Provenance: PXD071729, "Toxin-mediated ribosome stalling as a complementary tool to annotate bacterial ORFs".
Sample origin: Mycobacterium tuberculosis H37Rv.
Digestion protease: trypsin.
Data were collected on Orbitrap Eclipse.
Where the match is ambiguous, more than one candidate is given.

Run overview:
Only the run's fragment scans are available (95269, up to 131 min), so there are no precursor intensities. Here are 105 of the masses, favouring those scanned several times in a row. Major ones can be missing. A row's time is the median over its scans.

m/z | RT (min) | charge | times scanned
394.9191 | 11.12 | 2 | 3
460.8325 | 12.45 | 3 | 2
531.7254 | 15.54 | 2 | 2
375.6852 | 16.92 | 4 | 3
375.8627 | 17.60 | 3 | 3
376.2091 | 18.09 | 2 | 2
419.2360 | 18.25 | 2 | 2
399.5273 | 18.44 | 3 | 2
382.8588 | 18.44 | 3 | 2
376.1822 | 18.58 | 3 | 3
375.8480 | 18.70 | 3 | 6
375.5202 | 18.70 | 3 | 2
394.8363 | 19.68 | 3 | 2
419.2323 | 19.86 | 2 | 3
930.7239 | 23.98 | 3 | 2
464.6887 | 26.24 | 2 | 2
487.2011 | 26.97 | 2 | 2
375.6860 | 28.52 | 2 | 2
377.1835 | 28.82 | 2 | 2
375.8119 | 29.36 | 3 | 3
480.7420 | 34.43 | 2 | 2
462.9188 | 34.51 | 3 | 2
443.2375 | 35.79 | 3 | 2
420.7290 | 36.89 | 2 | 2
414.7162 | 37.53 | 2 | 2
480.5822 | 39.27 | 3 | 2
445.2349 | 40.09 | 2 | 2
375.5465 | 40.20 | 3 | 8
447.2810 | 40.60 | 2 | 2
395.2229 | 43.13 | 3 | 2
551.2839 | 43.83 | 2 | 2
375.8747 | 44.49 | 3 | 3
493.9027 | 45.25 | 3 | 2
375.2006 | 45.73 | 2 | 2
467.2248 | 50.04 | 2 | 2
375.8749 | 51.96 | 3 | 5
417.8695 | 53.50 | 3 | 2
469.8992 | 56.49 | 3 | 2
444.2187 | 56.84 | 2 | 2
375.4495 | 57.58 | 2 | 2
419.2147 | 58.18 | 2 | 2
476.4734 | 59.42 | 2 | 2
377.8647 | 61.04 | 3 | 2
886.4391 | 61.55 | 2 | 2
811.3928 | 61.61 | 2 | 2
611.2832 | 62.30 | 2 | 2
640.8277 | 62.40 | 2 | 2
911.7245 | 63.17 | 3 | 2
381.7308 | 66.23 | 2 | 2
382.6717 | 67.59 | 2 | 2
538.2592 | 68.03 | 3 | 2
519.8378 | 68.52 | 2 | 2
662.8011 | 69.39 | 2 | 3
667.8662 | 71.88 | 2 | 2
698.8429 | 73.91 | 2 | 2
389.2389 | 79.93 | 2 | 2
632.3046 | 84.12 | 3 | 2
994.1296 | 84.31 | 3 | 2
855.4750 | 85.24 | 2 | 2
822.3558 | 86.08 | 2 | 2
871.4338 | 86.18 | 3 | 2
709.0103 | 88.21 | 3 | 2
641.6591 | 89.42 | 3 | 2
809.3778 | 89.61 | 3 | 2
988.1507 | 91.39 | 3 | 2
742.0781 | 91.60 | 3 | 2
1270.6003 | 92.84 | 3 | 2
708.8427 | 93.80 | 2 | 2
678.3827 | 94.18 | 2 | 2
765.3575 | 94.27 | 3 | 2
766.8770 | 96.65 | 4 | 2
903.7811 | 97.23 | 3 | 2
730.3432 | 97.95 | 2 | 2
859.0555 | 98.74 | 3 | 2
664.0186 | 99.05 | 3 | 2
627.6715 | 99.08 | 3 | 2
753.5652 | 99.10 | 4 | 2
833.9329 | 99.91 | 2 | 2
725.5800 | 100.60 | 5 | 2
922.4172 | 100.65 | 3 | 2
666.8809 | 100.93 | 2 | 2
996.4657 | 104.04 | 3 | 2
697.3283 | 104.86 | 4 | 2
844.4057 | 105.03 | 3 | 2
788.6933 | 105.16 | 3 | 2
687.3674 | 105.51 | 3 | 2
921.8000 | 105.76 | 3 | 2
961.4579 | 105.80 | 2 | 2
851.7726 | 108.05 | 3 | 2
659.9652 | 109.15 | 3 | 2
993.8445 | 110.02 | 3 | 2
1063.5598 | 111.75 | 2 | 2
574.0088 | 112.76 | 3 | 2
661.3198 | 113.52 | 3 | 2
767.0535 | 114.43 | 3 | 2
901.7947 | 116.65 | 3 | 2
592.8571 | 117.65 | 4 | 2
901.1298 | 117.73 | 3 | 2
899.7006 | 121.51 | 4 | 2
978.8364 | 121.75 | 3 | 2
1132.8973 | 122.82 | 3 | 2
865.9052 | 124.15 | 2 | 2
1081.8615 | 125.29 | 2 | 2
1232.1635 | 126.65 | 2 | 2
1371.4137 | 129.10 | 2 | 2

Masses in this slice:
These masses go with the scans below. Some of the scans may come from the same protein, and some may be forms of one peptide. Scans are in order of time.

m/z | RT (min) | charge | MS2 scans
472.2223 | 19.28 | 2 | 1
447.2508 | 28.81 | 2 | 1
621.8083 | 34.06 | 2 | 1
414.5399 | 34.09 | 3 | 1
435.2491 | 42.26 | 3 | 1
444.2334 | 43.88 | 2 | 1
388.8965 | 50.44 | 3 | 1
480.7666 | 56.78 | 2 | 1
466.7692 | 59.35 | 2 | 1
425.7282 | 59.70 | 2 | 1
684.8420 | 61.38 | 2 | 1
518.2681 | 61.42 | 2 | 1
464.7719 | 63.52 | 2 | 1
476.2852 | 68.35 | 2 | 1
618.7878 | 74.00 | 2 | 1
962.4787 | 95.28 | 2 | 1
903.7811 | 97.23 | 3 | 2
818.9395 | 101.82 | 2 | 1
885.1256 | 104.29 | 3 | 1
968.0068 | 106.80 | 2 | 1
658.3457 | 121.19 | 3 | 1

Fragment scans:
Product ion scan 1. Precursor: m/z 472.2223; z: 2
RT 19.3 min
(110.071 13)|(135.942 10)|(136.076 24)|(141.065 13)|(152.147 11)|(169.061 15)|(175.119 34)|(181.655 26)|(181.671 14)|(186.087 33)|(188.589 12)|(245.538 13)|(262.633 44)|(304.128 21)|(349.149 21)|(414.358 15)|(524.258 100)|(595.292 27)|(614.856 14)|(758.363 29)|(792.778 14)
Ranked matches:
1. ANYAPHDR	confident
Explained peaks:
(110.071 13) = imm(H)|(135.942 10) = none|(136.076 24) = imm(Y)|(141.065 13) = none|(152.147 11) = none|(169.061 15) = b2-17|(175.119 34) = y1|(181.655 26) = none|(181.671 14) = none|(186.087 33) = b2|(188.589 12) = none|(245.538 13) = none|(262.633 44) = y4^2|(304.128 21) = none|(349.149 21) = b3|(414.358 15) = none|(524.258 100) = y4|(595.292 27) = y5|(614.856 14) = none|(758.363 29) = y6|(792.778 14) = none

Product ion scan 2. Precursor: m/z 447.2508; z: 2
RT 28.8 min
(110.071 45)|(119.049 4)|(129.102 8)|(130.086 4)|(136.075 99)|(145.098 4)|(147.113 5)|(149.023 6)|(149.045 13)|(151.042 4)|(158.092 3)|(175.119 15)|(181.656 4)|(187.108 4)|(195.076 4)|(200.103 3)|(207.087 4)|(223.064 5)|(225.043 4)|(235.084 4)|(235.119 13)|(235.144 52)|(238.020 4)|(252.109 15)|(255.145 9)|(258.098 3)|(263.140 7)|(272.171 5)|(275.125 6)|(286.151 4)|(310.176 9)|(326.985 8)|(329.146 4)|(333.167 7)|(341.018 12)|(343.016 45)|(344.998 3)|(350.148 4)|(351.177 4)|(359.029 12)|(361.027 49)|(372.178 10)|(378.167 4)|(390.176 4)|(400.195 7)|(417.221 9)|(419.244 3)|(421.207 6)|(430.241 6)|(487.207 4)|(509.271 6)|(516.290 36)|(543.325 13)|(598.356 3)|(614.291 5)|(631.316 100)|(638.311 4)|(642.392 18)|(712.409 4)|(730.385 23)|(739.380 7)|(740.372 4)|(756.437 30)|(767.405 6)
Ranked matches:
1. HNVIGTPR	confident
Explained peaks:
(110.071 45) = imm(H)|(119.049 4) = none|(129.102 8) = none|(130.086 4) = none|(136.075 99) = none|(145.098 4) = none|(147.113 5) = none|(149.023 6) = none|(149.045 13) = none|(151.042 4) = none|(158.092 3) = y1-17|(175.119 15) = y1|(181.656 4) = none|(187.108 4) = none|(195.076 4) = none|(200.103 3) = none|(207.087 4) = none|(223.064 5) = none|(225.043 4) = none|(235.084 4) = b2-17|(235.119 13) = none|(235.144 52) = none|(238.020 4) = none|(252.109 15) = b2|(255.145 9) = y2-17|(258.098 3) = none|(263.140 7) = none|(272.171 5) = y2|(275.125 6) = none|(286.151 4) = none|(310.176 9) = none|(326.985 8) = none|(329.146 4) = none|(333.167 7) = b3-18|(341.018 12) = none|(343.016 45) = none|(344.998 3) = none|(350.148 4) = none|(351.177 4) = b3|(359.029 12) = none|(361.027 49) = none|(372.178 10) = none|(378.167 4) = none|(390.176 4) = none|(400.195 7) = none|(417.221 9) = none|(419.244 3) = none|(421.207 6) = none|(430.241 6) = y4|(487.207 4) = none|(509.271 6) = none|(516.290 36) = none|(543.325 13) = y5|(598.356 3) = none|(614.291 5) = none|(631.316 100) = none|(638.311 4) = none|(642.392 18) = y6|(712.409 4) = none|(730.385 23) = none|(739.380 7) = none|(740.372 4) = none|(756.437 30) = y7|(767.405 6) = none
Another precursor seems to contribute: DPHHITEAQYK [z=3] - 147.11: y1; 310.18: y2; 350.15: b3; 487.21: b4; 509.27: y4; 638.31: y5

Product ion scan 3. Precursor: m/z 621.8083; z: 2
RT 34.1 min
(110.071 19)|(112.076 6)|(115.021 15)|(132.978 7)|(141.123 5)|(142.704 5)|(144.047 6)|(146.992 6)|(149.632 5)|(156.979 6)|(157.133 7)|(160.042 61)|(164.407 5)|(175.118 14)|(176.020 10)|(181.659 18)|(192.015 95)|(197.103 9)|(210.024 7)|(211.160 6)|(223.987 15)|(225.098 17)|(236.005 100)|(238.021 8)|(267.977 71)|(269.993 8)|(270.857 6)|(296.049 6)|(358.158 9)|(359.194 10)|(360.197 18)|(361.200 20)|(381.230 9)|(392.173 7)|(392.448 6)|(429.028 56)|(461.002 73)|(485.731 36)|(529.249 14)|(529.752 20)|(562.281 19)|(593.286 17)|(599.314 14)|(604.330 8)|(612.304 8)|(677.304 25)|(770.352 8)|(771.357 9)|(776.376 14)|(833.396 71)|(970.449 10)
Ranked matches:
1. LASHGVDAVC[Carbamidomethyl]GR as its M+1 isotope	confident
Explained peaks:
(110.071 19) = imm(H)|(112.076 6) = none|(115.021 15) = none|(132.978 7) = none|(141.123 5) = none|(142.704 5) = none|(144.047 6) = none|(146.992 6) = none|(149.632 5) = none|(156.979 6) = none|(157.133 7) = a2|(160.042 61) = none|(164.407 5) = none|(175.118 14) = y1|(176.020 10) = none|(181.659 18) = none|(192.015 95) = none|(197.103 9) = none|(210.024 7) = none|(211.160 6) = none|(223.987 15) = none|(225.098 17) = none|(236.005 100) = none|(238.021 8) = none|(267.977 71) = none|(269.993 8) = none|(270.857 6) = none|(296.049 6) = none|(358.158 9) = none|(359.194 10) = none|(360.197 18) = none|(361.200 20) = none|(381.230 9) = none|(392.173 7) = y3|(392.448 6) = none|(429.028 56) = none|(461.002 73) = none|(485.731 36) = y9^2|(529.249 14) = y10^2|(529.752 20) = y10^2 iso1|(562.281 19) = y5|(593.286 17) = none|(599.314 14) = none|(604.330 8) = none|(612.304 8) = p-18^2|(677.304 25) = y6|(770.352 8) = none|(771.357 9) = none|(776.376 14) = y7|(833.396 71) = y8|(970.449 10) = y9

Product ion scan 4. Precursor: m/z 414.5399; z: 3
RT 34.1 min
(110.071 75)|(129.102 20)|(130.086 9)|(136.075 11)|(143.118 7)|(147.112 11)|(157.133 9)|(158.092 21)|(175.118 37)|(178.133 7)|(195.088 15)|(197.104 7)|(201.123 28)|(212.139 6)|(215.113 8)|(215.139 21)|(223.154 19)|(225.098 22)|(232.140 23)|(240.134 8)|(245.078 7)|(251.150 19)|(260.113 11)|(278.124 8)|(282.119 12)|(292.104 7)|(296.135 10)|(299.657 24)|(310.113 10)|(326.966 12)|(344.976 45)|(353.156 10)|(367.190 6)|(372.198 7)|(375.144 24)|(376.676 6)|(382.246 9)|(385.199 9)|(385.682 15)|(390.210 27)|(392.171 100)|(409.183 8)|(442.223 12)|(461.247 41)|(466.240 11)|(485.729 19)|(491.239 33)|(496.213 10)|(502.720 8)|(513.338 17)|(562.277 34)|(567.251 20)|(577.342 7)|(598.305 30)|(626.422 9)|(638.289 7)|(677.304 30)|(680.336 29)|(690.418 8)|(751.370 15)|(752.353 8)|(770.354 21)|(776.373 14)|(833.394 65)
Ranked matches:
1. LASHGVDAVC[Carbamidomethyl]GR	confident
Explained peaks:
(110.071 75) = imm(H)|(129.102 20) = none|(130.086 9) = none|(136.075 11) = none|(143.118 7) = none|(147.112 11) = none|(157.133 9) = a2|(158.092 21) = y1-17|(175.118 37) = y1|(178.133 7) = none|(195.088 15) = HG internal|(197.104 7) = SH-28 internal|(201.123 28) = none|(212.139 6) = none|(215.113 8) = y2-17|(215.139 21) = none|(223.154 19) = none|(225.098 22) = SH internal|(232.140 23) = y2|(240.134 8) = none|(245.078 7) = none|(251.150 19) = none|(260.113 11) = none|(278.124 8) = ASH-18 internal|(282.119 12) = SHG internal|(292.104 7) = none|(296.135 10) = ASH internal|(299.657 24) = none|(310.113 10) = none|(326.966 12) = none|(344.976 45) = none|(353.156 10) = ASHG internal|(367.190 6) = none|(372.198 7) = none|(375.144 24) = y3-17|(376.676 6) = none|(382.246 9) = none|(385.199 9) = none|(385.682 15) = none|(390.210 27) = none|(392.171 100) = y3|(409.183 8) = HGVD internal|(442.223 12) = none|(461.247 41) = none|(466.240 11) = b5|(485.729 19) = y9^2|(491.239 33) = y4|(496.213 10) = none|(502.720 8) = none|(513.338 17) = none|(562.277 34) = y5|(567.251 20) = none|(577.342 7) = none|(598.305 30) = none|(626.422 9) = none|(638.289 7) = none|(677.304 30) = y6|(680.336 29) = b7|(690.418 8) = none|(751.370 15) = b8|(752.353 8) = none|(770.354 21) = none|(776.373 14) = y7|(833.394 65) = y8
Another precursor seems to contribute: LEDIGDHATGGR [z=3] - 390.21: y4; 461.25: y5; 598.31: y6; 770.35: y8

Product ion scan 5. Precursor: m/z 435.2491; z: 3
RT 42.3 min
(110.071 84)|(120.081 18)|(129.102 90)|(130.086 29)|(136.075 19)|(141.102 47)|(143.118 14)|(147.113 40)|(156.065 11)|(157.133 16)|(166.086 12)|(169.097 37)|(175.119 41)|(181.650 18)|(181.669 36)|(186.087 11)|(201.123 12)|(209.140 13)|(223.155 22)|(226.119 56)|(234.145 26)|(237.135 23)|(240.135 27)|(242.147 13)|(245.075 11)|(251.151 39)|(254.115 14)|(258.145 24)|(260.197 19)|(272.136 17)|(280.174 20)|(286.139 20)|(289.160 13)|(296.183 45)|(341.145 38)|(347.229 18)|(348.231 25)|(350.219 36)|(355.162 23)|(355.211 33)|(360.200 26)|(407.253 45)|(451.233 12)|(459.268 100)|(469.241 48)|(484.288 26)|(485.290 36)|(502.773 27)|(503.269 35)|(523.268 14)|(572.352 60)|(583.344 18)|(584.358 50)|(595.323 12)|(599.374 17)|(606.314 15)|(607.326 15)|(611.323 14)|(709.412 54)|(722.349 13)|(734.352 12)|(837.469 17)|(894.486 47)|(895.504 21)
Ranked matches:
1. PALQGQHLVANR	probable
Explained peaks:
(110.071 84) = imm(H)|(120.081 18) = none|(129.102 90) = none|(130.086 29) = none|(136.075 19) = none|(141.102 47) = a2|(143.118 14) = none|(147.113 40) = none|(156.065 11) = none|(157.133 16) = none|(166.086 12) = none|(169.097 37) = b2|(175.119 41) = y1|(181.650 18) = none|(181.669 36) = none|(186.087 11) = none|(201.123 12) = none|(209.140 13) = none|(223.155 22) = none|(226.119 56) = none|(234.145 26) = none|(237.135 23) = none|(240.135 27) = none|(242.147 13) = none|(245.075 11) = none|(251.151 39) = none|(254.115 14) = none|(258.145 24) = none|(260.197 19) = none|(272.136 17) = y2-17|(280.174 20) = none|(286.139 20) = none|(289.160 13) = y2|(296.183 45) = none|(341.145 38) = none|(347.229 18) = none|(348.231 25) = none|(350.219 36) = HLV internal|(355.162 23) = none|(355.211 33) = y6^2|(360.200 26) = y3|(407.253 45) = none|(451.233 12) = none|(459.268 100) = y4|(469.241 48) = none|(484.288 26) = none|(485.290 36) = none|(502.773 27) = none|(503.269 35) = y9-17^2|(523.268 14) = none|(572.352 60) = y5|(583.344 18) = none|(584.358 50) = none|(595.323 12) = b6|(599.374 17) = none|(606.314 15) = none|(607.326 15) = none|(611.323 14) = none|(709.412 54) = y6|(722.349 13) = none|(734.352 12) = none|(837.469 17) = y7|(894.486 47) = y8|(895.504 21) = none

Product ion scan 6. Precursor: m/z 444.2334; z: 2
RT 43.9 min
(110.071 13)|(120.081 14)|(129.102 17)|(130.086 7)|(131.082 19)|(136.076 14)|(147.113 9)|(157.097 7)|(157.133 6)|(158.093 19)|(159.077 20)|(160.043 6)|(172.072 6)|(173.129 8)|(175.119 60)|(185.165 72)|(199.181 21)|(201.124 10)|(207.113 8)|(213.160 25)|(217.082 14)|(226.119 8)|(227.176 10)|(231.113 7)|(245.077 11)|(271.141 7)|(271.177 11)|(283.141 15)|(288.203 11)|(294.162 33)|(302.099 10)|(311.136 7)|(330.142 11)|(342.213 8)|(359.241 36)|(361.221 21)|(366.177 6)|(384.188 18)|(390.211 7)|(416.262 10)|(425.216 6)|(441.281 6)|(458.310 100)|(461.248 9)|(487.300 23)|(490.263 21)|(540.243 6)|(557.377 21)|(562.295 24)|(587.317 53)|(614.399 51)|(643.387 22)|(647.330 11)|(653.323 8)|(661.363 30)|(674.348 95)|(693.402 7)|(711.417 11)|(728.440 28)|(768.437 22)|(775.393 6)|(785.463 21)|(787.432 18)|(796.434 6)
Ranked matches:
1. DEGVAGLAR	probable
Explained peaks:
(110.071 13) = none|(120.081 14) = none|(129.102 17) = none|(130.086 7) = none|(131.082 19) = none|(136.076 14) = none|(147.113 9) = none|(157.097 7) = none|(157.133 6) = none|(158.093 19) = y1-17|(159.077 20) = none|(160.043 6) = none|(172.072 6) = none|(173.129 8) = none|(175.119 60) = y1|(185.165 72) = none|(199.181 21) = none|(201.124 10) = none|(207.113 8) = none|(213.160 25) = none|(217.082 14) = a2|(226.119 8) = none|(227.176 10) = none|(231.113 7) = none|(245.077 11) = b2|(271.141 7) = none|(271.177 11) = none|(283.141 15) = none|(288.203 11) = none|(294.162 33) = none|(302.099 10) = b3|(311.136 7) = none|(330.142 11) = none|(342.213 8) = y3-17|(359.241 36) = y3|(361.221 21) = none|(366.177 6) = none|(384.188 18) = none|(390.211 7) = none|(416.262 10) = y4|(425.216 6) = none|(441.281 6) = none|(458.310 100) = none|(461.248 9) = none|(487.300 23) = y5|(490.263 21) = none|(540.243 6) = none|(557.377 21) = none|(562.295 24) = none|(587.317 53) = none|(614.399 51) = none|(643.387 22) = y7|(647.330 11) = none|(653.323 8) = none|(661.363 30) = none|(674.348 95) = none|(693.402 7) = none|(711.417 11) = none|(728.440 28) = none|(768.437 22) = none|(775.393 6) = none|(785.463 21) = none|(787.432 18) = none|(796.434 6) = none
Another precursor seems to contribute: TGNGVVALR [z=2] - 159.08: b2; 288.20: y2; 330.14: b4; 458.31: y4; 557.38: y5; 614.40: y6; 728.44: y7; 785.46: y8

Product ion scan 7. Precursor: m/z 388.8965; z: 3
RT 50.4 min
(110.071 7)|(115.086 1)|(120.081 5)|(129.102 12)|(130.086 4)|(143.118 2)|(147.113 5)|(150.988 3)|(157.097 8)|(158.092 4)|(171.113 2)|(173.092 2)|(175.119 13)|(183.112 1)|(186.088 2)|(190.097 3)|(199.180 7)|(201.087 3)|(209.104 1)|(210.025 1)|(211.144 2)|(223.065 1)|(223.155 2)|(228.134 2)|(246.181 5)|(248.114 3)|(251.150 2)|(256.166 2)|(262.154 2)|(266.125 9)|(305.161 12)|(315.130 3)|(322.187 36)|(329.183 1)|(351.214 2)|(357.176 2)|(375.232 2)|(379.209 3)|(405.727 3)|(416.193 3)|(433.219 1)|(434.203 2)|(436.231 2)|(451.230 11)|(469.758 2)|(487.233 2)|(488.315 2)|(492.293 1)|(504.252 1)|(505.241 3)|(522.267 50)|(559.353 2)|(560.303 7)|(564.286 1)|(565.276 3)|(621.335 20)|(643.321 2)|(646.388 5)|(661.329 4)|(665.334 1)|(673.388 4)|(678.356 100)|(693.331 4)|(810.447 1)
Ranked matches:
1. LIGAHIGQEVK	probable
Explained peaks:
(110.071 7) = imm(H)|(115.086 1) = none|(120.081 5) = none|(129.102 12) = y1-18|(130.086 4) = y1-17|(143.118 2) = none|(147.113 5) = y1|(150.988 3) = none|(157.097 8) = none|(158.092 4) = none|(171.113 2) = none|(173.092 2) = none|(175.119 13) = none|(183.112 1) = none|(186.088 2) = none|(190.097 3) = none|(199.180 7) = a2|(201.087 3) = none|(209.104 1) = none|(210.025 1) = none|(211.144 2) = none|(223.065 1) = none|(223.155 2) = none|(228.134 2) = none|(246.181 5) = y2|(248.114 3) = none|(251.150 2) = none|(256.166 2) = none|(262.154 2) = none|(266.125 9) = none|(305.161 12) = none|(315.130 3) = none|(322.187 36) = none|(329.183 1) = none|(351.214 2) = none|(357.176 2) = none|(375.232 2) = none|(379.209 3) = none|(405.727 3) = y7^2|(416.193 3) = none|(433.219 1) = none|(434.203 2) = none|(436.231 2) = none|(451.230 11) = none|(469.758 2) = y9^2|(487.233 2) = none|(488.315 2) = none|(492.293 1) = b5|(504.252 1) = none|(505.241 3) = none|(522.267 50) = none|(559.353 2) = none|(560.303 7) = y5|(564.286 1) = none|(565.276 3) = none|(621.335 20) = none|(643.321 2) = none|(646.388 5) = none|(661.329 4) = none|(665.334 1) = none|(673.388 4) = y6|(678.356 100) = none|(693.331 4) = none|(810.447 1) = y7

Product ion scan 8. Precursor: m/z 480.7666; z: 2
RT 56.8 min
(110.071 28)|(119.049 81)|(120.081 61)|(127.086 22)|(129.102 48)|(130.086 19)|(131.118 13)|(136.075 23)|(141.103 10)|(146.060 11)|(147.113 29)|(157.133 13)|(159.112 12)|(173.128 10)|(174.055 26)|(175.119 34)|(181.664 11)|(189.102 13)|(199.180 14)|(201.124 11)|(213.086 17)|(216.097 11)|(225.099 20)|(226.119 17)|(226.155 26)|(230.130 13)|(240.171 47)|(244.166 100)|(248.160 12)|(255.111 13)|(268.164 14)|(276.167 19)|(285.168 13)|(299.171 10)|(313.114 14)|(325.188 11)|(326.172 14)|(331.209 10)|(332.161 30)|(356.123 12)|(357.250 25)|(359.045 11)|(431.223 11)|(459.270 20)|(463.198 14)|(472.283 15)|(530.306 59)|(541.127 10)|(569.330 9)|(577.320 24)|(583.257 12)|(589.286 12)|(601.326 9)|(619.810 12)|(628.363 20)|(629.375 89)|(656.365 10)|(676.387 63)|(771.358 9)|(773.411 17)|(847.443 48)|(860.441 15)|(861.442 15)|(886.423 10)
Ranked matches:
1. IW[Dioxidation]VAQVGR	probable
Explained peaks:
(110.071 28) = none|(119.049 81) = none|(120.081 61) = none|(127.086 22) = none|(129.102 48) = none|(130.086 19) = none|(131.118 13) = none|(136.075 23) = none|(141.103 10) = none|(146.060 11) = none|(147.113 29) = none|(157.133 13) = none|(159.112 12) = none|(173.128 10) = none|(174.055 26) = none|(175.119 34) = y1|(181.664 11) = none|(189.102 13) = none|(199.180 14) = none|(201.124 11) = none|(213.086 17) = none|(216.097 11) = none|(225.099 20) = none|(226.119 17) = none|(226.155 26) = none|(230.130 13) = none|(240.171 47) = none|(244.166 100) = none|(248.160 12) = none|(255.111 13) = none|(268.164 14) = none|(276.167 19) = none|(285.168 13) = none|(299.171 10) = VAQ internal|(313.114 14) = none|(325.188 11) = none|(326.172 14) = none|(331.209 10) = y3|(332.161 30) = b2|(356.123 12) = none|(357.250 25) = none|(359.045 11) = none|(431.223 11) = b3|(459.270 20) = y4|(463.198 14) = none|(472.283 15) = none|(530.306 59) = y5|(541.127 10) = none|(569.330 9) = none|(577.320 24) = none|(583.257 12) = none|(589.286 12) = none|(601.326 9) = none|(619.810 12) = none|(628.363 20) = none|(629.375 89) = y6|(656.365 10) = none|(676.387 63) = none|(771.358 9) = none|(773.411 17) = none|(847.443 48) = y7|(860.441 15) = none|(861.442 15) = none|(886.423 10) = none

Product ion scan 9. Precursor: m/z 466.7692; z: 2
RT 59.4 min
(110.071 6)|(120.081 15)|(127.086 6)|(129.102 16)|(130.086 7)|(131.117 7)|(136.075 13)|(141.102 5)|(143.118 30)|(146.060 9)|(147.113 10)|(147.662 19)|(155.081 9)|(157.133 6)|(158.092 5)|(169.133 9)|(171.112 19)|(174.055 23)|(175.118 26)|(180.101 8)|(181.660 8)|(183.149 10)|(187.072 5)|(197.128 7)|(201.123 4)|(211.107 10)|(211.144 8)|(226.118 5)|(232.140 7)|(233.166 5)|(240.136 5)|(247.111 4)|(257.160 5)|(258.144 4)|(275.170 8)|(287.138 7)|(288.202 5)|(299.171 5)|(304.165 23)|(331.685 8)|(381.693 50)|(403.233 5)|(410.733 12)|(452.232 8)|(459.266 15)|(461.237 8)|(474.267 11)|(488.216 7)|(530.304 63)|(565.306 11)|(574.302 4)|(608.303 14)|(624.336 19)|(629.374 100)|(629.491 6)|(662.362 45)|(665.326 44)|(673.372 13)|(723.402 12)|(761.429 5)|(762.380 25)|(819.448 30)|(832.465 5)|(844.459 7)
Compared with scan 8, this peptide measures about 27.99 Da lighter. Shared peaks include scan 8's y1, y4, y5 and y6. Moved by the same mass: that scan's b2 to 304.17, b3 to 403.23, y7 to 819.45.
Ranked matches:
1. IW[Trp->Kynurenin]VAQVGR	probable
Explained peaks:
(110.071 6) = none|(120.081 15) = none|(127.086 6) = none|(129.102 16) = none|(130.086 7) = none|(131.117 7) = none|(136.075 13) = none|(141.102 5) = none|(143.118 30) = none|(146.060 9) = none|(147.113 10) = none|(147.662 19) = none|(155.081 9) = none|(157.133 6) = none|(158.092 5) = y1-17|(169.133 9) = none|(171.112 19) = none|(174.055 23) = none|(175.118 26) = y1|(180.101 8) = none|(181.660 8) = none|(183.149 10) = none|(187.072 5) = none|(197.128 7) = none|(201.123 4) = none|(211.107 10) = none|(211.144 8) = none|(226.118 5) = none|(232.140 7) = y2|(233.166 5) = none|(240.136 5) = none|(247.111 4) = none|(257.160 5) = none|(258.144 4) = none|(275.170 8) = none|(287.138 7) = none|(288.202 5) = none|(299.171 5) = VAQ internal|(304.165 23) = b2|(331.685 8) = none|(381.693 50) = none|(403.233 5) = b3|(410.733 12) = none|(452.232 8) = none|(459.266 15) = y4|(461.237 8) = none|(474.267 11) = b4|(488.216 7) = none|(530.304 63) = y5|(565.306 11) = none|(574.302 4) = none|(608.303 14) = none|(624.336 19) = none|(629.374 100) = y6|(629.491 6) = none|(662.362 45) = none|(665.326 44) = none|(673.372 13) = none|(723.402 12) = none|(761.429 5) = none|(762.380 25) = none|(819.448 30) = y7|(832.465 5) = none|(844.459 7) = none

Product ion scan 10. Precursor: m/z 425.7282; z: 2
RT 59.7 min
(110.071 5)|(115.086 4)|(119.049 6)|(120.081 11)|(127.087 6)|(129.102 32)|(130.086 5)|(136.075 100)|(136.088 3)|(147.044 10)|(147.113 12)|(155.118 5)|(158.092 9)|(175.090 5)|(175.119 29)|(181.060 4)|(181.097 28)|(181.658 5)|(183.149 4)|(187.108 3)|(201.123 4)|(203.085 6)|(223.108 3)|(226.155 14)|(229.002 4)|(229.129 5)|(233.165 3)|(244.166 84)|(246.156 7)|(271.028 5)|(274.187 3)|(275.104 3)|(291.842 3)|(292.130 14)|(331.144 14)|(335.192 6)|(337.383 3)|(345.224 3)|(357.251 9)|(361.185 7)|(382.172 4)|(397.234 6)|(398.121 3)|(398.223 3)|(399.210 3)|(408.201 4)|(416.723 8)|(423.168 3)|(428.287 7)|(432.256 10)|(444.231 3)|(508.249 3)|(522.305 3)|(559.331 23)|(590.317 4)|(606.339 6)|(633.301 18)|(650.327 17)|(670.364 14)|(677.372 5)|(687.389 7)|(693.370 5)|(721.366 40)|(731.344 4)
Ranked matches:
1. YQMALPK	confident
Explained peaks:
(110.071 5) = none|(115.086 4) = none|(119.049 6) = none|(120.081 11) = none|(127.087 6) = none|(129.102 32) = y1-18|(130.086 5) = y1-17|(136.075 100) = imm(Y)|(136.088 3) = none|(147.044 10) = none|(147.113 12) = y1|(155.118 5) = none|(158.092 9) = none|(175.090 5) = MA-28 internal|(175.119 29) = none|(181.060 4) = none|(181.097 28) = none|(181.658 5) = none|(183.149 4) = none|(187.108 3) = none|(201.123 4) = none|(203.085 6) = MA internal|(223.108 3) = none|(226.155 14) = y2-18|(229.002 4) = none|(229.129 5) = none|(233.165 3) = none|(244.166 84) = y2|(246.156 7) = none|(271.028 5) = none|(274.187 3) = none|(275.104 3) = b2-17|(291.842 3) = none|(292.130 14) = b2|(331.144 14) = QMA internal|(335.192 6) = none|(337.383 3) = none|(345.224 3) = none|(357.251 9) = y3|(361.185 7) = none|(382.172 4) = none|(397.234 6) = none|(398.121 3) = none|(398.223 3) = none|(399.210 3) = none|(408.201 4) = none|(416.723 8) = p-18^2|(423.168 3) = b3|(428.287 7) = y4|(432.256 10) = none|(444.231 3) = QMAL internal|(508.249 3) = none|(522.305 3) = none|(559.331 23) = y5|(590.317 4) = none|(606.339 6) = none|(633.301 18) = none|(650.327 17) = none|(670.364 14) = y6-17|(677.372 5) = none|(687.389 7) = y6|(693.370 5) = none|(721.366 40) = none|(731.344 4) = none

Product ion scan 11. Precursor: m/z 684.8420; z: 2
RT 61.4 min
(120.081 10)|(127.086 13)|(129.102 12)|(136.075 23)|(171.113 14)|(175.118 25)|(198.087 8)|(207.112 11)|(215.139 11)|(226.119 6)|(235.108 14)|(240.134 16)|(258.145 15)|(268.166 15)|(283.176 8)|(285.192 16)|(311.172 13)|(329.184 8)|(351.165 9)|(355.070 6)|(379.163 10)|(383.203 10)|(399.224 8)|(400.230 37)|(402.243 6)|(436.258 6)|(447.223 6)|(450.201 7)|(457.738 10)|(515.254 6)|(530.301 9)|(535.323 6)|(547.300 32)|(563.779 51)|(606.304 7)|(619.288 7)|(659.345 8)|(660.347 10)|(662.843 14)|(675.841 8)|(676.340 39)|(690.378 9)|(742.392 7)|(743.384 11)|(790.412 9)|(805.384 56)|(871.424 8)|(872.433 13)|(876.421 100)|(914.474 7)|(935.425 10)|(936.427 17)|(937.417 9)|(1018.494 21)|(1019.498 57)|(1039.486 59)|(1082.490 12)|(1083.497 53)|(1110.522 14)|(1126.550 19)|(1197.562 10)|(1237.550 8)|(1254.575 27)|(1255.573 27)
Ranked matches:
1. IGSAYAEEFPQR as its M+1 isotope	probable
Explained peaks:
(120.081 10) = imm(F)|(127.086 13) = none|(129.102 12) = none|(136.075 23) = imm(Y)|(171.113 14) = b2|(175.118 25) = y1|(198.087 8) = none|(207.112 11) = AY-28 internal|(215.139 11) = none|(226.119 6) = PQ internal|(235.108 14) = AY internal|(240.134 16) = b3-18|(258.145 15) = b3|(268.166 15) = none|(283.176 8) = none|(285.192 16) = none|(311.172 13) = b4-18|(329.184 8) = b4|(351.165 9) = none|(355.070 6) = none|(379.163 10) = GSAY internal|(383.203 10) = y3-17|(399.224 8) = none|(400.230 37) = y3|(402.243 6) = none|(436.258 6) = none|(447.223 6) = none|(450.201 7) = none|(457.738 10) = none|(515.254 6) = none|(530.301 9) = none|(535.323 6) = none|(547.300 32) = y4|(563.779 51) = none|(606.304 7) = none|(619.288 7) = none|(659.345 8) = none|(660.347 10) = none|(662.843 14) = none|(675.841 8) = none|(676.340 39) = y5|(690.378 9) = none|(742.392 7) = none|(743.384 11) = none|(790.412 9) = none|(805.384 56) = y6|(871.424 8) = none|(872.433 13) = none|(876.421 100) = y7|(914.474 7) = none|(935.425 10) = none|(936.427 17) = none|(937.417 9) = none|(1018.494 21) = none|(1019.498 57) = none|(1039.486 59) = y8|(1082.490 12) = none|(1083.497 53) = none|(1110.522 14) = y9|(1126.550 19) = none|(1197.562 10) = y10|(1237.550 8) = y11-17|(1254.575 27) = y11|(1255.573 27) = y11 iso1

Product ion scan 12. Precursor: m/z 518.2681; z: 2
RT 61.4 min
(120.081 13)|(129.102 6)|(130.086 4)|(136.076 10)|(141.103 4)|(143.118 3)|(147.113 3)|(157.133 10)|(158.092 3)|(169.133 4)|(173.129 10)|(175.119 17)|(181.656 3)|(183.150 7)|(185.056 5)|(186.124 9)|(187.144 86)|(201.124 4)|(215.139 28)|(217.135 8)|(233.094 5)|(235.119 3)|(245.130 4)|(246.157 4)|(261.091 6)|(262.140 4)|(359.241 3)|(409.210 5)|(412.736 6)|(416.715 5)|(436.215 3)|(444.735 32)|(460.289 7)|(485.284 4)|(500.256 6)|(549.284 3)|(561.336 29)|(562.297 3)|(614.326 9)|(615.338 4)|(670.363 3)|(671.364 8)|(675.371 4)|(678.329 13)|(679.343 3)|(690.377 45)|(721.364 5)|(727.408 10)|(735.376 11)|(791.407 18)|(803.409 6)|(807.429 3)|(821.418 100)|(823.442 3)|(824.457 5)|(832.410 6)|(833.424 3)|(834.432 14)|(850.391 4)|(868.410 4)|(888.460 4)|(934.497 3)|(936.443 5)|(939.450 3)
Ranked matches:
1. FPLEM[Oxidation]VQR	confident
Explained peaks:
(120.081 13) = imm(F)|(129.102 6) = none|(130.086 4) = none|(136.076 10) = none|(141.103 4) = none|(143.118 3) = none|(147.113 3) = none|(157.133 10) = none|(158.092 3) = y1-17|(169.133 4) = none|(173.129 10) = none|(175.119 17) = y1|(181.656 3) = none|(183.150 7) = none|(185.056 5) = none|(186.124 9) = none|(187.144 86) = none|(201.124 4) = none|(215.139 28) = none|(217.135 8) = a2|(233.094 5) = none|(235.119 3) = none|(245.130 4) = b2|(246.157 4) = none|(261.091 6) = none|(262.140 4) = none|(359.241 3) = none|(409.210 5) = none|(412.736 6) = y7-64^2|(416.715 5) = none|(436.215 3) = y7-17^2|(444.735 32) = y7^2|(460.289 7) = none|(485.284 4) = y4-64|(500.256 6) = none|(549.284 3) = y4|(561.336 29) = none|(562.297 3) = none|(614.326 9) = y5-64|(615.338 4) = none|(670.363 3) = none|(671.364 8) = none|(675.371 4) = none|(678.329 13) = y5|(679.343 3) = none|(690.377 45) = none|(721.364 5) = none|(727.408 10) = y6-64|(735.376 11) = none|(791.407 18) = y6|(803.409 6) = none|(807.429 3) = none|(821.418 100) = none|(823.442 3) = none|(824.457 5) = none|(832.410 6) = none|(833.424 3) = none|(834.432 14) = none|(850.391 4) = none|(868.410 4) = none|(888.460 4) = y7|(934.497 3) = none|(936.443 5) = none|(939.450 3) = none

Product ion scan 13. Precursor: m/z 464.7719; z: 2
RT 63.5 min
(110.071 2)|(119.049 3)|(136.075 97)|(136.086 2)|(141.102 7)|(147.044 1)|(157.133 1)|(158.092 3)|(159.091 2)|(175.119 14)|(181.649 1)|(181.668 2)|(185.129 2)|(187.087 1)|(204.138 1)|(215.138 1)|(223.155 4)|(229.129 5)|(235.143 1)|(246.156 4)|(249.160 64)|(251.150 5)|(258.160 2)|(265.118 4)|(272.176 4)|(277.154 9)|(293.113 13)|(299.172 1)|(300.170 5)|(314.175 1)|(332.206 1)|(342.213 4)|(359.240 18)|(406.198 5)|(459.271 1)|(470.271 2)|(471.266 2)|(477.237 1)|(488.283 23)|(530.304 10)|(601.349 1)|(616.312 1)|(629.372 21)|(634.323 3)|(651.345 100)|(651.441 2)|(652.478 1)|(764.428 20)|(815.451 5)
Relative to scan 9, this peptide measures about 3.99 Da lighter. Recurring here: that scan's y1, y4, y5 and y6. Moved by the same mass: scan 9's b2 to 300.17, b4 to 470.27, y7 to 815.45.
Ranked matches:
1. IWVAQVGR	probable
Explained peaks:
(110.071 2) = none|(119.049 3) = none|(136.075 97) = none|(136.086 2) = none|(141.102 7) = none|(147.044 1) = none|(157.133 1) = none|(158.092 3) = y1-17|(159.091 2) = imm(W)|(175.119 14) = y1|(181.649 1) = none|(181.668 2) = none|(185.129 2) = none|(187.087 1) = none|(204.138 1) = none|(215.138 1) = none|(223.155 4) = none|(229.129 5) = none|(235.143 1) = none|(246.156 4) = none|(249.160 64) = none|(251.150 5) = none|(258.160 2) = none|(265.118 4) = none|(272.176 4) = a2|(277.154 9) = none|(293.113 13) = none|(299.172 1) = none|(300.170 5) = b2|(314.175 1) = none|(332.206 1) = none|(342.213 4) = none|(359.240 18) = none|(406.198 5) = none|(459.271 1) = y4|(470.271 2) = b4|(471.266 2) = none|(477.237 1) = none|(488.283 23) = none|(530.304 10) = y5|(601.349 1) = none|(616.312 1) = none|(629.372 21) = y6|(634.323 3) = none|(651.345 100) = none|(651.441 2) = none|(652.478 1) = none|(764.428 20) = none|(815.451 5) = y7
Another precursor seems to contribute: YLYEIAR [z=2] - 246.16: y2; 277.15: b2; 359.24: y3; 488.28: y4; 651.35: y5; 764.43: y6

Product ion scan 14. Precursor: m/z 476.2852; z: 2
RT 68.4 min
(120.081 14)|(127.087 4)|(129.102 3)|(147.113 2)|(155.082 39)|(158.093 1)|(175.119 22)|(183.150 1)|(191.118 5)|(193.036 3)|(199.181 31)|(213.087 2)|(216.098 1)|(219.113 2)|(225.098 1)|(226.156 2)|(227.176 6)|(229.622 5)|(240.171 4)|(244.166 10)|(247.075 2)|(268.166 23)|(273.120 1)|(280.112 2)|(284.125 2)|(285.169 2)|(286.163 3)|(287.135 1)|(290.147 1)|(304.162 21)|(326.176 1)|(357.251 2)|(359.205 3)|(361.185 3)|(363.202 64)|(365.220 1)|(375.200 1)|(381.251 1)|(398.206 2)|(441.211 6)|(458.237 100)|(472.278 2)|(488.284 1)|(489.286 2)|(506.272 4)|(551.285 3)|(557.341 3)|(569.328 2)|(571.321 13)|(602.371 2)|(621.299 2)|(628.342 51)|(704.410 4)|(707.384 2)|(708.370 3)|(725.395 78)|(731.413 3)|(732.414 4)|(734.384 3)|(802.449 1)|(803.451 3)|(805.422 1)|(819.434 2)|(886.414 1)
Ranked matches:
1. LLPGLPADR	confident
Explained peaks:
(120.081 14) = none|(127.087 4) = PG-28 internal|(129.102 3) = none|(147.113 2) = none|(155.082 39) = PG internal|(158.093 1) = y1-17|(175.119 22) = y1|(183.150 1) = none|(191.118 5) = none|(193.036 3) = none|(199.181 31) = a2|(213.087 2) = none|(216.098 1) = none|(219.113 2) = none|(225.098 1) = none|(226.156 2) = none|(227.176 6) = b2|(229.622 5) = y4^2|(240.171 4) = none|(244.166 10) = none|(247.075 2) = none|(268.166 23) = LPG internal|(273.120 1) = y2-17|(280.112 2) = none|(284.125 2) = PAD internal|(285.169 2) = none|(286.163 3) = y5^2|(287.135 1) = none|(290.147 1) = y2|(304.162 21) = none|(326.176 1) = none|(357.251 2) = none|(359.205 3) = none|(361.185 3) = y3|(363.202 64) = y7^2|(365.220 1) = PGLP internal|(375.200 1) = none|(381.251 1) = b4|(398.206 2) = none|(441.211 6) = y4-17|(458.237 100) = y4|(472.278 2) = none|(488.284 1) = none|(489.286 2) = none|(506.272 4) = none|(551.285 3) = PGLPAD internal|(557.341 3) = none|(569.328 2) = none|(571.321 13) = y5|(602.371 2) = none|(621.299 2) = none|(628.342 51) = y6|(704.410 4) = none|(707.384 2) = y7-18|(708.370 3) = y7-17|(725.395 78) = y7|(731.413 3) = none|(732.414 4) = none|(734.384 3) = none|(802.449 1) = none|(803.451 3) = none|(805.422 1) = none|(819.434 2) = none|(886.414 1) = none
Another precursor seems to contribute: NEC[Carbamidomethyl]FLSHKDDSPDLPK [z=4] - 147.11: y1; 244.17: y2; 357.25: y3; 472.28: y4; 569.33: y5; 886.41: y8

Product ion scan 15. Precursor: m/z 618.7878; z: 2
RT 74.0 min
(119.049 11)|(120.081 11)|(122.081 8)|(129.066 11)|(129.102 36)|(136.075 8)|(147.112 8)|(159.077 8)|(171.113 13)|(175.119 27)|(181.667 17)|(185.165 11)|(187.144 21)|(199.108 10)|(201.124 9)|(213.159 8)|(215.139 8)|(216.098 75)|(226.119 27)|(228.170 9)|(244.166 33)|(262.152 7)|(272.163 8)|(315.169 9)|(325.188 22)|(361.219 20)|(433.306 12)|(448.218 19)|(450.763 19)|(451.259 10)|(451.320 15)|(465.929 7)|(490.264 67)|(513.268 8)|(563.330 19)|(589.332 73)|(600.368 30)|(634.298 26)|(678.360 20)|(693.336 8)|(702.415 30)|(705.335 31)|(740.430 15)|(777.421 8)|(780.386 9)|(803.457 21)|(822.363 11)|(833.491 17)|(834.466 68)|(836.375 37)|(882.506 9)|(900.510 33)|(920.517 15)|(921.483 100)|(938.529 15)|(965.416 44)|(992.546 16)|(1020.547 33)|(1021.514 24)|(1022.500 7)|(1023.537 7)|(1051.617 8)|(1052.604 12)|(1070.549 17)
Ranked matches:
1. TGIEMAWSEGR	confident
Explained peaks:
(119.049 11) = none|(120.081 11) = none|(122.081 8) = none|(129.066 11) = none|(129.102 36) = none|(136.075 8) = none|(147.112 8) = none|(159.077 8) = b2|(171.113 13) = none|(175.119 27) = y1|(181.667 17) = none|(185.165 11) = none|(187.144 21) = none|(199.108 10) = none|(201.124 9) = none|(213.159 8) = none|(215.139 8) = none|(216.098 75) = none|(226.119 27) = none|(228.170 9) = none|(244.166 33) = a3|(262.152 7) = none|(272.163 8) = b3|(315.169 9) = none|(325.188 22) = none|(361.219 20) = none|(433.306 12) = none|(448.218 19) = y4|(450.763 19) = none|(451.259 10) = none|(451.320 15) = none|(465.929 7) = none|(490.264 67) = none|(513.268 8) = none|(563.330 19) = none|(589.332 73) = none|(600.368 30) = none|(634.298 26) = y5|(678.360 20) = none|(693.336 8) = none|(702.415 30) = none|(705.335 31) = y6|(740.430 15) = none|(777.421 8) = none|(780.386 9) = none|(803.457 21) = none|(822.363 11) = none|(833.491 17) = none|(834.466 68) = none|(836.375 37) = y7|(882.506 9) = none|(900.510 33) = none|(920.517 15) = none|(921.483 100) = none|(938.529 15) = none|(965.416 44) = y8|(992.546 16) = none|(1020.547 33) = none|(1021.514 24) = none|(1022.500 7) = none|(1023.537 7) = none|(1051.617 8) = none|(1052.604 12) = none|(1070.549 17) = none

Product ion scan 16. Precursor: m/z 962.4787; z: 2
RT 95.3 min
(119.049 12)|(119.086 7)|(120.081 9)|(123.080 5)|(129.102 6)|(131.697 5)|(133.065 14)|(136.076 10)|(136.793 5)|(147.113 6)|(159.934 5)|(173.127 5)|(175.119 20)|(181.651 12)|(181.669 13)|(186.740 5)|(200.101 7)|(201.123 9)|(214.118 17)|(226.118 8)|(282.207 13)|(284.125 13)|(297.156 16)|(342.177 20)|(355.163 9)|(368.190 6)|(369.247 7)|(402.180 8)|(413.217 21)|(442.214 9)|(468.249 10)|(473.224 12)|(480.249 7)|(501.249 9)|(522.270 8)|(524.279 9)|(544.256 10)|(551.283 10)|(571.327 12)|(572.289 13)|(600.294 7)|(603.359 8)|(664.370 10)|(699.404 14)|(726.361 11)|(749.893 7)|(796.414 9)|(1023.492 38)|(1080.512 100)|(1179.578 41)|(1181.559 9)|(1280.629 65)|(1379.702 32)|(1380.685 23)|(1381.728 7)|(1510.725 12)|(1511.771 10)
Ranked matches:
1. AAAAGAMVTVGPQFEEFAR as its M+1 isotope	confident
Explained peaks:
(119.049 12) = none|(119.086 7) = none|(120.081 9) = imm(F)|(123.080 5) = none|(129.102 6) = none|(131.697 5) = none|(133.065 14) = none|(136.076 10) = none|(136.793 5) = none|(147.113 6) = none|(159.934 5) = none|(173.127 5) = VT-28 internal|(175.119 20) = y1|(181.651 12) = none|(181.669 13) = none|(186.740 5) = none|(200.101 7) = none|(201.123 9) = VT internal|(214.118 17) = b3|(226.118 8) = PQ internal|(282.207 13) = none|(284.125 13) = none|(297.156 16) = none|(342.177 20) = b5|(355.163 9) = none|(368.190 6) = none|(369.247 7) = none|(402.180 8) = none|(413.217 21) = b6|(442.214 9) = none|(468.249 10) = none|(473.224 12) = none|(480.249 7) = none|(501.249 9) = none|(522.270 8) = y4|(524.279 9) = none|(544.256 10) = b7|(551.283 10) = none|(571.327 12) = none|(572.289 13) = none|(600.294 7) = none|(603.359 8) = none|(664.370 10) = none|(699.404 14) = none|(726.361 11) = b9-18|(749.893 7) = none|(796.414 9) = none|(1023.492 38) = y8|(1080.512 100) = y9|(1179.578 41) = y10|(1181.559 9) = none|(1280.629 65) = y11|(1379.702 32) = y12|(1380.685 23) = none|(1381.728 7) = none|(1510.725 12) = y13|(1511.771 10) = none

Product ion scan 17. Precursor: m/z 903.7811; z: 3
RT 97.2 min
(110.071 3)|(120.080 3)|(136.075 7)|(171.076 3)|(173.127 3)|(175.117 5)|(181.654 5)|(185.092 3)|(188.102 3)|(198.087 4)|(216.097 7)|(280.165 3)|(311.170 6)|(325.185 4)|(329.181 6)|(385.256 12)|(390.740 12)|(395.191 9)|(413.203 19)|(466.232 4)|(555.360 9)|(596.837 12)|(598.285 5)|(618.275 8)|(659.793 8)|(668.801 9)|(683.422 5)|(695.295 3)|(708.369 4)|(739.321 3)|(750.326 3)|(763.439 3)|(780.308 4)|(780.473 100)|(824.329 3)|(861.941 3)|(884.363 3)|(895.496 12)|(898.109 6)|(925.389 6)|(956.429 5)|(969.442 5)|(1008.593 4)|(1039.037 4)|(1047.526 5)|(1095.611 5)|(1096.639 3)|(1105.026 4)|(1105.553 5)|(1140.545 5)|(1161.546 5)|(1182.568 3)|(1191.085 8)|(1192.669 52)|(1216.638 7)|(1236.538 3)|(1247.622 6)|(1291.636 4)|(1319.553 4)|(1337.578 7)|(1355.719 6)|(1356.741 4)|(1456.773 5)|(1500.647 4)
Ranked matches:
1. QSLTADGWQHETYPSLDPQGLPLR	confident
Explained peaks:
(110.071 3) = imm(H)|(120.080 3) = none|(136.075 7) = imm(Y)|(171.076 3) = none|(173.127 3) = none|(175.117 5) = y1|(181.654 5) = none|(185.092 3) = PS internal|(188.102 3) = a2|(198.087 4) = b2-18|(216.097 7) = b2|(280.165 3) = none|(311.170 6) = b3-18|(325.185 4) = none|(329.181 6) = b3|(385.256 12) = y3|(390.740 12) = y7^2|(395.191 9) = none|(413.203 19) = b4-17|(466.232 4) = none|(555.360 9) = y5|(596.837 12) = y11^2|(598.285 5) = b6-18|(618.275 8) = b11-18^2|(659.793 8) = none|(668.801 9) = b12-18^2|(683.422 5) = y6|(695.295 3) = none|(708.369 4) = none|(739.321 3) = none|(750.326 3) = b13-18^2|(763.439 3) = y7-17|(780.308 4) = none|(780.473 100) = y7|(824.329 3) = none|(861.941 3) = y15^2|(884.363 3) = none|(895.496 12) = y8|(898.109 6) = p-17^3|(925.389 6) = none|(956.429 5) = b17-18^2|(969.442 5) = b9-18|(1008.593 4) = y9|(1039.037 4) = none|(1047.526 5) = y18^2|(1095.611 5) = y10|(1096.639 3) = none|(1105.026 4) = y19^2|(1105.553 5) = none|(1140.545 5) = y20^2|(1161.546 5) = none|(1182.568 3) = y21-17^2|(1191.085 8) = y21^2|(1192.669 52) = y11|(1216.638 7) = none|(1236.538 3) = b11-17|(1247.622 6) = y22^2|(1291.636 4) = none|(1319.553 4) = none|(1337.578 7) = b12-17|(1355.719 6) = y12|(1356.741 4) = none|(1456.773 5) = y13|(1500.647 4) = b13-17

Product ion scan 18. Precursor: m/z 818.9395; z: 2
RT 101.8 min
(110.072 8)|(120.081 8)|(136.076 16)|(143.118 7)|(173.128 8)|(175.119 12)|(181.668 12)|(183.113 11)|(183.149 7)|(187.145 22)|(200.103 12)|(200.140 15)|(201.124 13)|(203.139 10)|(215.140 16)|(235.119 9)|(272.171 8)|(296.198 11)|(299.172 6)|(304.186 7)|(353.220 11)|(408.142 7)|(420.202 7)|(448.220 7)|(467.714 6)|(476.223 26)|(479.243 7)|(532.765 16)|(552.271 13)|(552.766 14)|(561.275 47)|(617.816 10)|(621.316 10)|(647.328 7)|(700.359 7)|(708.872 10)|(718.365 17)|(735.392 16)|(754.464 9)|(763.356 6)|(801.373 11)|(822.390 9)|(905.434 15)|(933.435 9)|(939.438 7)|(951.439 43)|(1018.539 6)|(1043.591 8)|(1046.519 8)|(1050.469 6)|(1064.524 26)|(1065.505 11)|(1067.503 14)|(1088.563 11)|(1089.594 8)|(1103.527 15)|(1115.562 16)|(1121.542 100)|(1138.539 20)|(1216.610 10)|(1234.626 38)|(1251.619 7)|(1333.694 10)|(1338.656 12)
Ranked matches:
1. HPMLAASNELGLVTLA	confident
Explained peaks:
(110.072 8) = imm(H)|(120.081 8) = none|(136.076 16) = none|(143.118 7) = none|(173.128 8) = VT-28 internal|(175.119 12) = none|(181.668 12) = none|(183.113 11) = VT-18 internal|(183.149 7) = none|(187.145 22) = TL-28 internal|(200.103 12) = none|(200.140 15) = none|(201.124 13) = VT internal|(203.139 10) = y2|(215.140 16) = TL internal|(235.119 9) = b2|(272.171 8) = none|(296.198 11) = none|(299.172 6) = none|(304.186 7) = y3|(353.220 11) = none|(408.142 7) = none|(420.202 7) = none|(448.220 7) = none|(467.714 6) = b9-17^2|(476.223 26) = b9^2|(479.243 7) = b4|(532.765 16) = b10^2|(552.271 13) = b11-18^2|(552.766 14) = b11-17^2|(561.275 47) = b11^2|(617.816 10) = b12^2|(621.316 10) = b6|(647.328 7) = none|(700.359 7) = none|(708.872 10) = b14-18^2|(718.365 17) = none|(735.392 16) = none|(754.464 9) = none|(763.356 6) = none|(801.373 11) = none|(822.390 9) = b8|(905.434 15) = none|(933.435 9) = b9-18|(939.438 7) = none|(951.439 43) = b9|(1018.539 6) = none|(1043.591 8) = none|(1046.519 8) = b10-18|(1050.469 6) = none|(1064.524 26) = b10|(1065.505 11) = none|(1067.503 14) = none|(1088.563 11) = none|(1089.594 8) = none|(1103.527 15) = b11-18|(1115.562 16) = none|(1121.542 100) = b11|(1138.539 20) = none|(1216.610 10) = b12-18|(1234.626 38) = b12|(1251.619 7) = none|(1333.694 10) = b13|(1338.656 12) = none

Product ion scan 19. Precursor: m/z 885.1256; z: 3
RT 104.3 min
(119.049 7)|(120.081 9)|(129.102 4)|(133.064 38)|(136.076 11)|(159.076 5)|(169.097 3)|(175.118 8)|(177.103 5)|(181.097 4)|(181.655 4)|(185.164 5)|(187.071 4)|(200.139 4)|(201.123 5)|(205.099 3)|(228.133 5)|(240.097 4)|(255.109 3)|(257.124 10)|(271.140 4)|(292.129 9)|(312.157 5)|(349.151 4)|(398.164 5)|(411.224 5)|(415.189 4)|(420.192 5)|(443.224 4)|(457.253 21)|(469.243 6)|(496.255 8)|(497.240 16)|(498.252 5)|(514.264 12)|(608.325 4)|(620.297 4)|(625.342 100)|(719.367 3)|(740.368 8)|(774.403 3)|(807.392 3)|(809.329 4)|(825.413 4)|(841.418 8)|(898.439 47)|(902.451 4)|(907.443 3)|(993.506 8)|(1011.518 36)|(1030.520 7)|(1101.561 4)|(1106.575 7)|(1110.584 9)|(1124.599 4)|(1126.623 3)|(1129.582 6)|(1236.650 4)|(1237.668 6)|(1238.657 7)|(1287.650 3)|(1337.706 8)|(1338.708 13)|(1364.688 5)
Ranked matches:
1. VGNTAAPDVVSLYQQVIGTDPAPANR	confident
Explained peaks:
(119.049 7) = none|(120.081 9) = none|(129.102 4) = a2|(133.064 38) = none|(136.076 11) = imm(Y)|(159.076 5) = GT internal|(169.097 3) = AP internal|(175.118 8) = y1|(177.103 5) = none|(181.097 4) = none|(181.655 4) = none|(185.164 5) = none|(187.071 4) = none|(200.139 4) = QV-28 internal|(201.123 5) = SL internal|(205.099 3) = none|(228.133 5) = QV internal|(240.097 4) = none|(255.109 3) = none|(257.124 10) = QQ internal|(271.140 4) = b3|(292.129 9) = YQ internal|(312.157 5) = PDV internal|(349.151 4) = none|(398.164 5) = none|(411.224 5) = PDVV internal|(415.189 4) = none|(420.192 5) = YQQ internal|(443.224 4) = b5|(457.253 21) = y4|(469.243 6) = none|(496.255 8) = b6-18|(497.240 16) = b6-17|(498.252 5) = none|(514.264 12) = b6|(608.325 4) = y6-17|(620.297 4) = none|(625.342 100) = y6|(719.367 3) = none|(740.368 8) = y7|(774.403 3) = none|(807.392 3) = b9-18|(809.329 4) = none|(825.413 4) = b9|(841.418 8) = y8|(898.439 47) = y9|(902.451 4) = none|(907.443 3) = b10-17|(993.506 8) = b11-18|(1011.518 36) = b11|(1030.520 7) = none|(1101.561 4) = none|(1106.575 7) = b12-18|(1110.584 9) = y11|(1124.599 4) = b12|(1126.623 3) = none|(1129.582 6) = none|(1236.650 4) = none|(1237.668 6) = none|(1238.657 7) = y12|(1287.650 3) = b13|(1337.706 8) = none|(1338.708 13) = none|(1364.688 5) = none

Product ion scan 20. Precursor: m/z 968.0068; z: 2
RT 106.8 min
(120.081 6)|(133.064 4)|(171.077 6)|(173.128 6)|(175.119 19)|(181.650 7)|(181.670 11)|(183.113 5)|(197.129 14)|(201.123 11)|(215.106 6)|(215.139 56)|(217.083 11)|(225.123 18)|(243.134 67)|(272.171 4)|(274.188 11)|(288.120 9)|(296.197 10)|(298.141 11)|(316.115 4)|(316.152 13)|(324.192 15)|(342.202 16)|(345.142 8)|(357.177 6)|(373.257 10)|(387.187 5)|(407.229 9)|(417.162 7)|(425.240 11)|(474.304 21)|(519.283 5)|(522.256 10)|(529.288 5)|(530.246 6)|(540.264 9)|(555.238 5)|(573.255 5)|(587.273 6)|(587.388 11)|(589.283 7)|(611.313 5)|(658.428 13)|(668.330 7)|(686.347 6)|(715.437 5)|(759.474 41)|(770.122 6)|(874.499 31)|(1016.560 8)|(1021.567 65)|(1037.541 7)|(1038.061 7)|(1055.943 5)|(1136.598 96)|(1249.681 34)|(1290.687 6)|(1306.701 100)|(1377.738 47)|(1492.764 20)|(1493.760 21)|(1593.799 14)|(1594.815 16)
Ranked matches:
1. ELVTDAGLDFDTALTVVR	confident
Explained peaks:
(120.081 6) = imm(F)|(133.064 4) = none|(171.077 6) = none|(173.128 6) = VT-28 internal|(175.119 19) = y1|(181.650 7) = none|(181.670 11) = none|(183.113 5) = VT-18 internal|(197.129 14) = none|(201.123 11) = VT internal|(215.106 6) = none|(215.139 56) = a2|(217.083 11) = TD internal|(225.123 18) = b2-18|(243.134 67) = b2|(272.171 4) = none|(274.188 11) = y2|(288.120 9) = TDA internal|(296.197 10) = none|(298.141 11) = VTD-18 internal|(316.115 4) = none|(316.152 13) = VTD internal|(324.192 15) = b3-18|(342.202 16) = b3|(345.142 8) = TDAG internal|(357.177 6) = DAGL internal|(373.257 10) = y3|(387.187 5) = VTDA internal|(407.229 9) = none|(417.162 7) = none|(425.240 11) = b4-18|(474.304 21) = y4|(519.283 5) = none|(522.256 10) = none|(529.288 5) = none|(530.246 6) = none|(540.264 9) = b5-18|(555.238 5) = none|(573.255 5) = none|(587.273 6) = none|(587.388 11) = y5|(589.283 7) = none|(611.313 5) = none|(658.428 13) = y6|(668.330 7) = b7-18|(686.347 6) = none|(715.437 5) = none|(759.474 41) = y7|(770.122 6) = none|(874.499 31) = y8|(1016.560 8) = none|(1021.567 65) = y9|(1037.541 7) = none|(1038.061 7) = none|(1055.943 5) = none|(1136.598 96) = y10|(1249.681 34) = y11|(1290.687 6) = none|(1306.701 100) = y12|(1377.738 47) = y13|(1492.764 20) = y14|(1493.760 21) = y14 iso1|(1593.799 14) = none|(1594.815 16) = none

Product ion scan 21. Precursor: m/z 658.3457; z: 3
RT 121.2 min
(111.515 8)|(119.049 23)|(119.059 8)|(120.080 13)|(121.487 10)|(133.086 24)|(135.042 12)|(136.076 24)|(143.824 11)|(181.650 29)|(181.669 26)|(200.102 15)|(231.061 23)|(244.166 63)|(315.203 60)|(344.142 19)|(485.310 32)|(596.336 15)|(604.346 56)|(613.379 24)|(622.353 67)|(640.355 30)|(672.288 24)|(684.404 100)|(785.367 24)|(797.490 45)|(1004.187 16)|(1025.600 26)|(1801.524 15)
Ranked matches:
1. DDLEAGALYDLLAQAVAPK	confident
Explained peaks:
(111.515 8) = none|(119.049 23) = none|(119.059 8) = none|(120.080 13) = none|(121.487 10) = none|(133.086 24) = none|(135.042 12) = none|(136.076 24) = imm(Y)|(143.824 11) = none|(181.650 29) = none|(181.669 26) = none|(200.102 15) = AQ internal|(231.061 23) = b2|(244.166 63) = y2|(315.203 60) = y3|(344.142 19) = b3|(485.310 32) = y5|(596.336 15) = y6-17|(604.346 56) = none|(613.379 24) = none|(622.353 67) = none|(640.355 30) = none|(672.288 24) = b7|(684.404 100) = y7|(785.367 24) = b8|(797.490 45) = y8|(1004.187 16) = none|(1025.600 26) = y10|(1801.524 15) = none

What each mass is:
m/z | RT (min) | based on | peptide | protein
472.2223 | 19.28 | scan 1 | ANYAPHDR | acsA
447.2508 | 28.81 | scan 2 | HNVIGTPR | eccE1
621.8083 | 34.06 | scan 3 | LASHGVDAVC[Carbamidomethyl]GR as its M+1 isotope | eccE1
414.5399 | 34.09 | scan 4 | LASHGVDAVC[Carbamidomethyl]GR | eccE1
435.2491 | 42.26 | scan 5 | PALQGQHLVANR | eccE1
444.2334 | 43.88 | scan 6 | DEGVAGLAR | eccE1
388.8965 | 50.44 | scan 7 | LIGAHIGQEVK | eccE1
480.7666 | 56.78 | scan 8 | IW[Dioxidation]VAQVGR | glgP
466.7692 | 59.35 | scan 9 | IW[Trp->Kynurenin]VAQVGR | glgP
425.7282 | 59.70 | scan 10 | YQMALPK | eccE1
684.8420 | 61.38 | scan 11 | IGSAYAEEFPQR as its M+1 isotope | hip1
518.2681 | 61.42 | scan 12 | FPLEM[Oxidation]VQR | glgP
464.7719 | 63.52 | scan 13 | IWVAQVGR | glgP
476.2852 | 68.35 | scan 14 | LLPGLPADR | glgP
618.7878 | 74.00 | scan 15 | TGIEMAWSEGR | acsA
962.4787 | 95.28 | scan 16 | AAAAGAMVTVGPQFEEFAR as its M+1 isotope | eccE1
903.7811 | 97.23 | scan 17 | QSLTADGWQHETYPSLDPQGLPLR | glgP
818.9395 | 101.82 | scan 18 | HPMLAASNELGLVTLA | glgP
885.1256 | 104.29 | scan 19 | VGNTAAPDVVSLYQQVIGTDPAPANR | eccE1
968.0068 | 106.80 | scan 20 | ELVTDAGLDFDTALTVVR | glgP
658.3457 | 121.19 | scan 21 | DDLEAGALYDLLAQAVAPK | glgP

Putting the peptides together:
- Scans 1 and 15: 2 peptides of Acetyl-coenzyme A synthetase (acsA, P9WQD1). These scans cover residues 222-232 and 575-582 of its 651 residues.
- Scans 2, 3, 4, 5, 6, 7, 10, 16 and 19: 8 peptides of ESX-1 secretion system protein EccE1 (eccE1, P9WJE9). These scans cover residues 156-181, 202-210, 223-234, 321-332, 380-409, 432-439 and 456-462 of its 462 residues.
- Scans 8, 9, 12, 13, 14, 17, 18, 20 and 21: 7 peptides of Glycogen phosphorylase (glgP, P9WMW1). These scans cover residues 165-188, 214-221, 300-317, 335-342, 355-363, 659-677 and 848-863 of its 863 residues.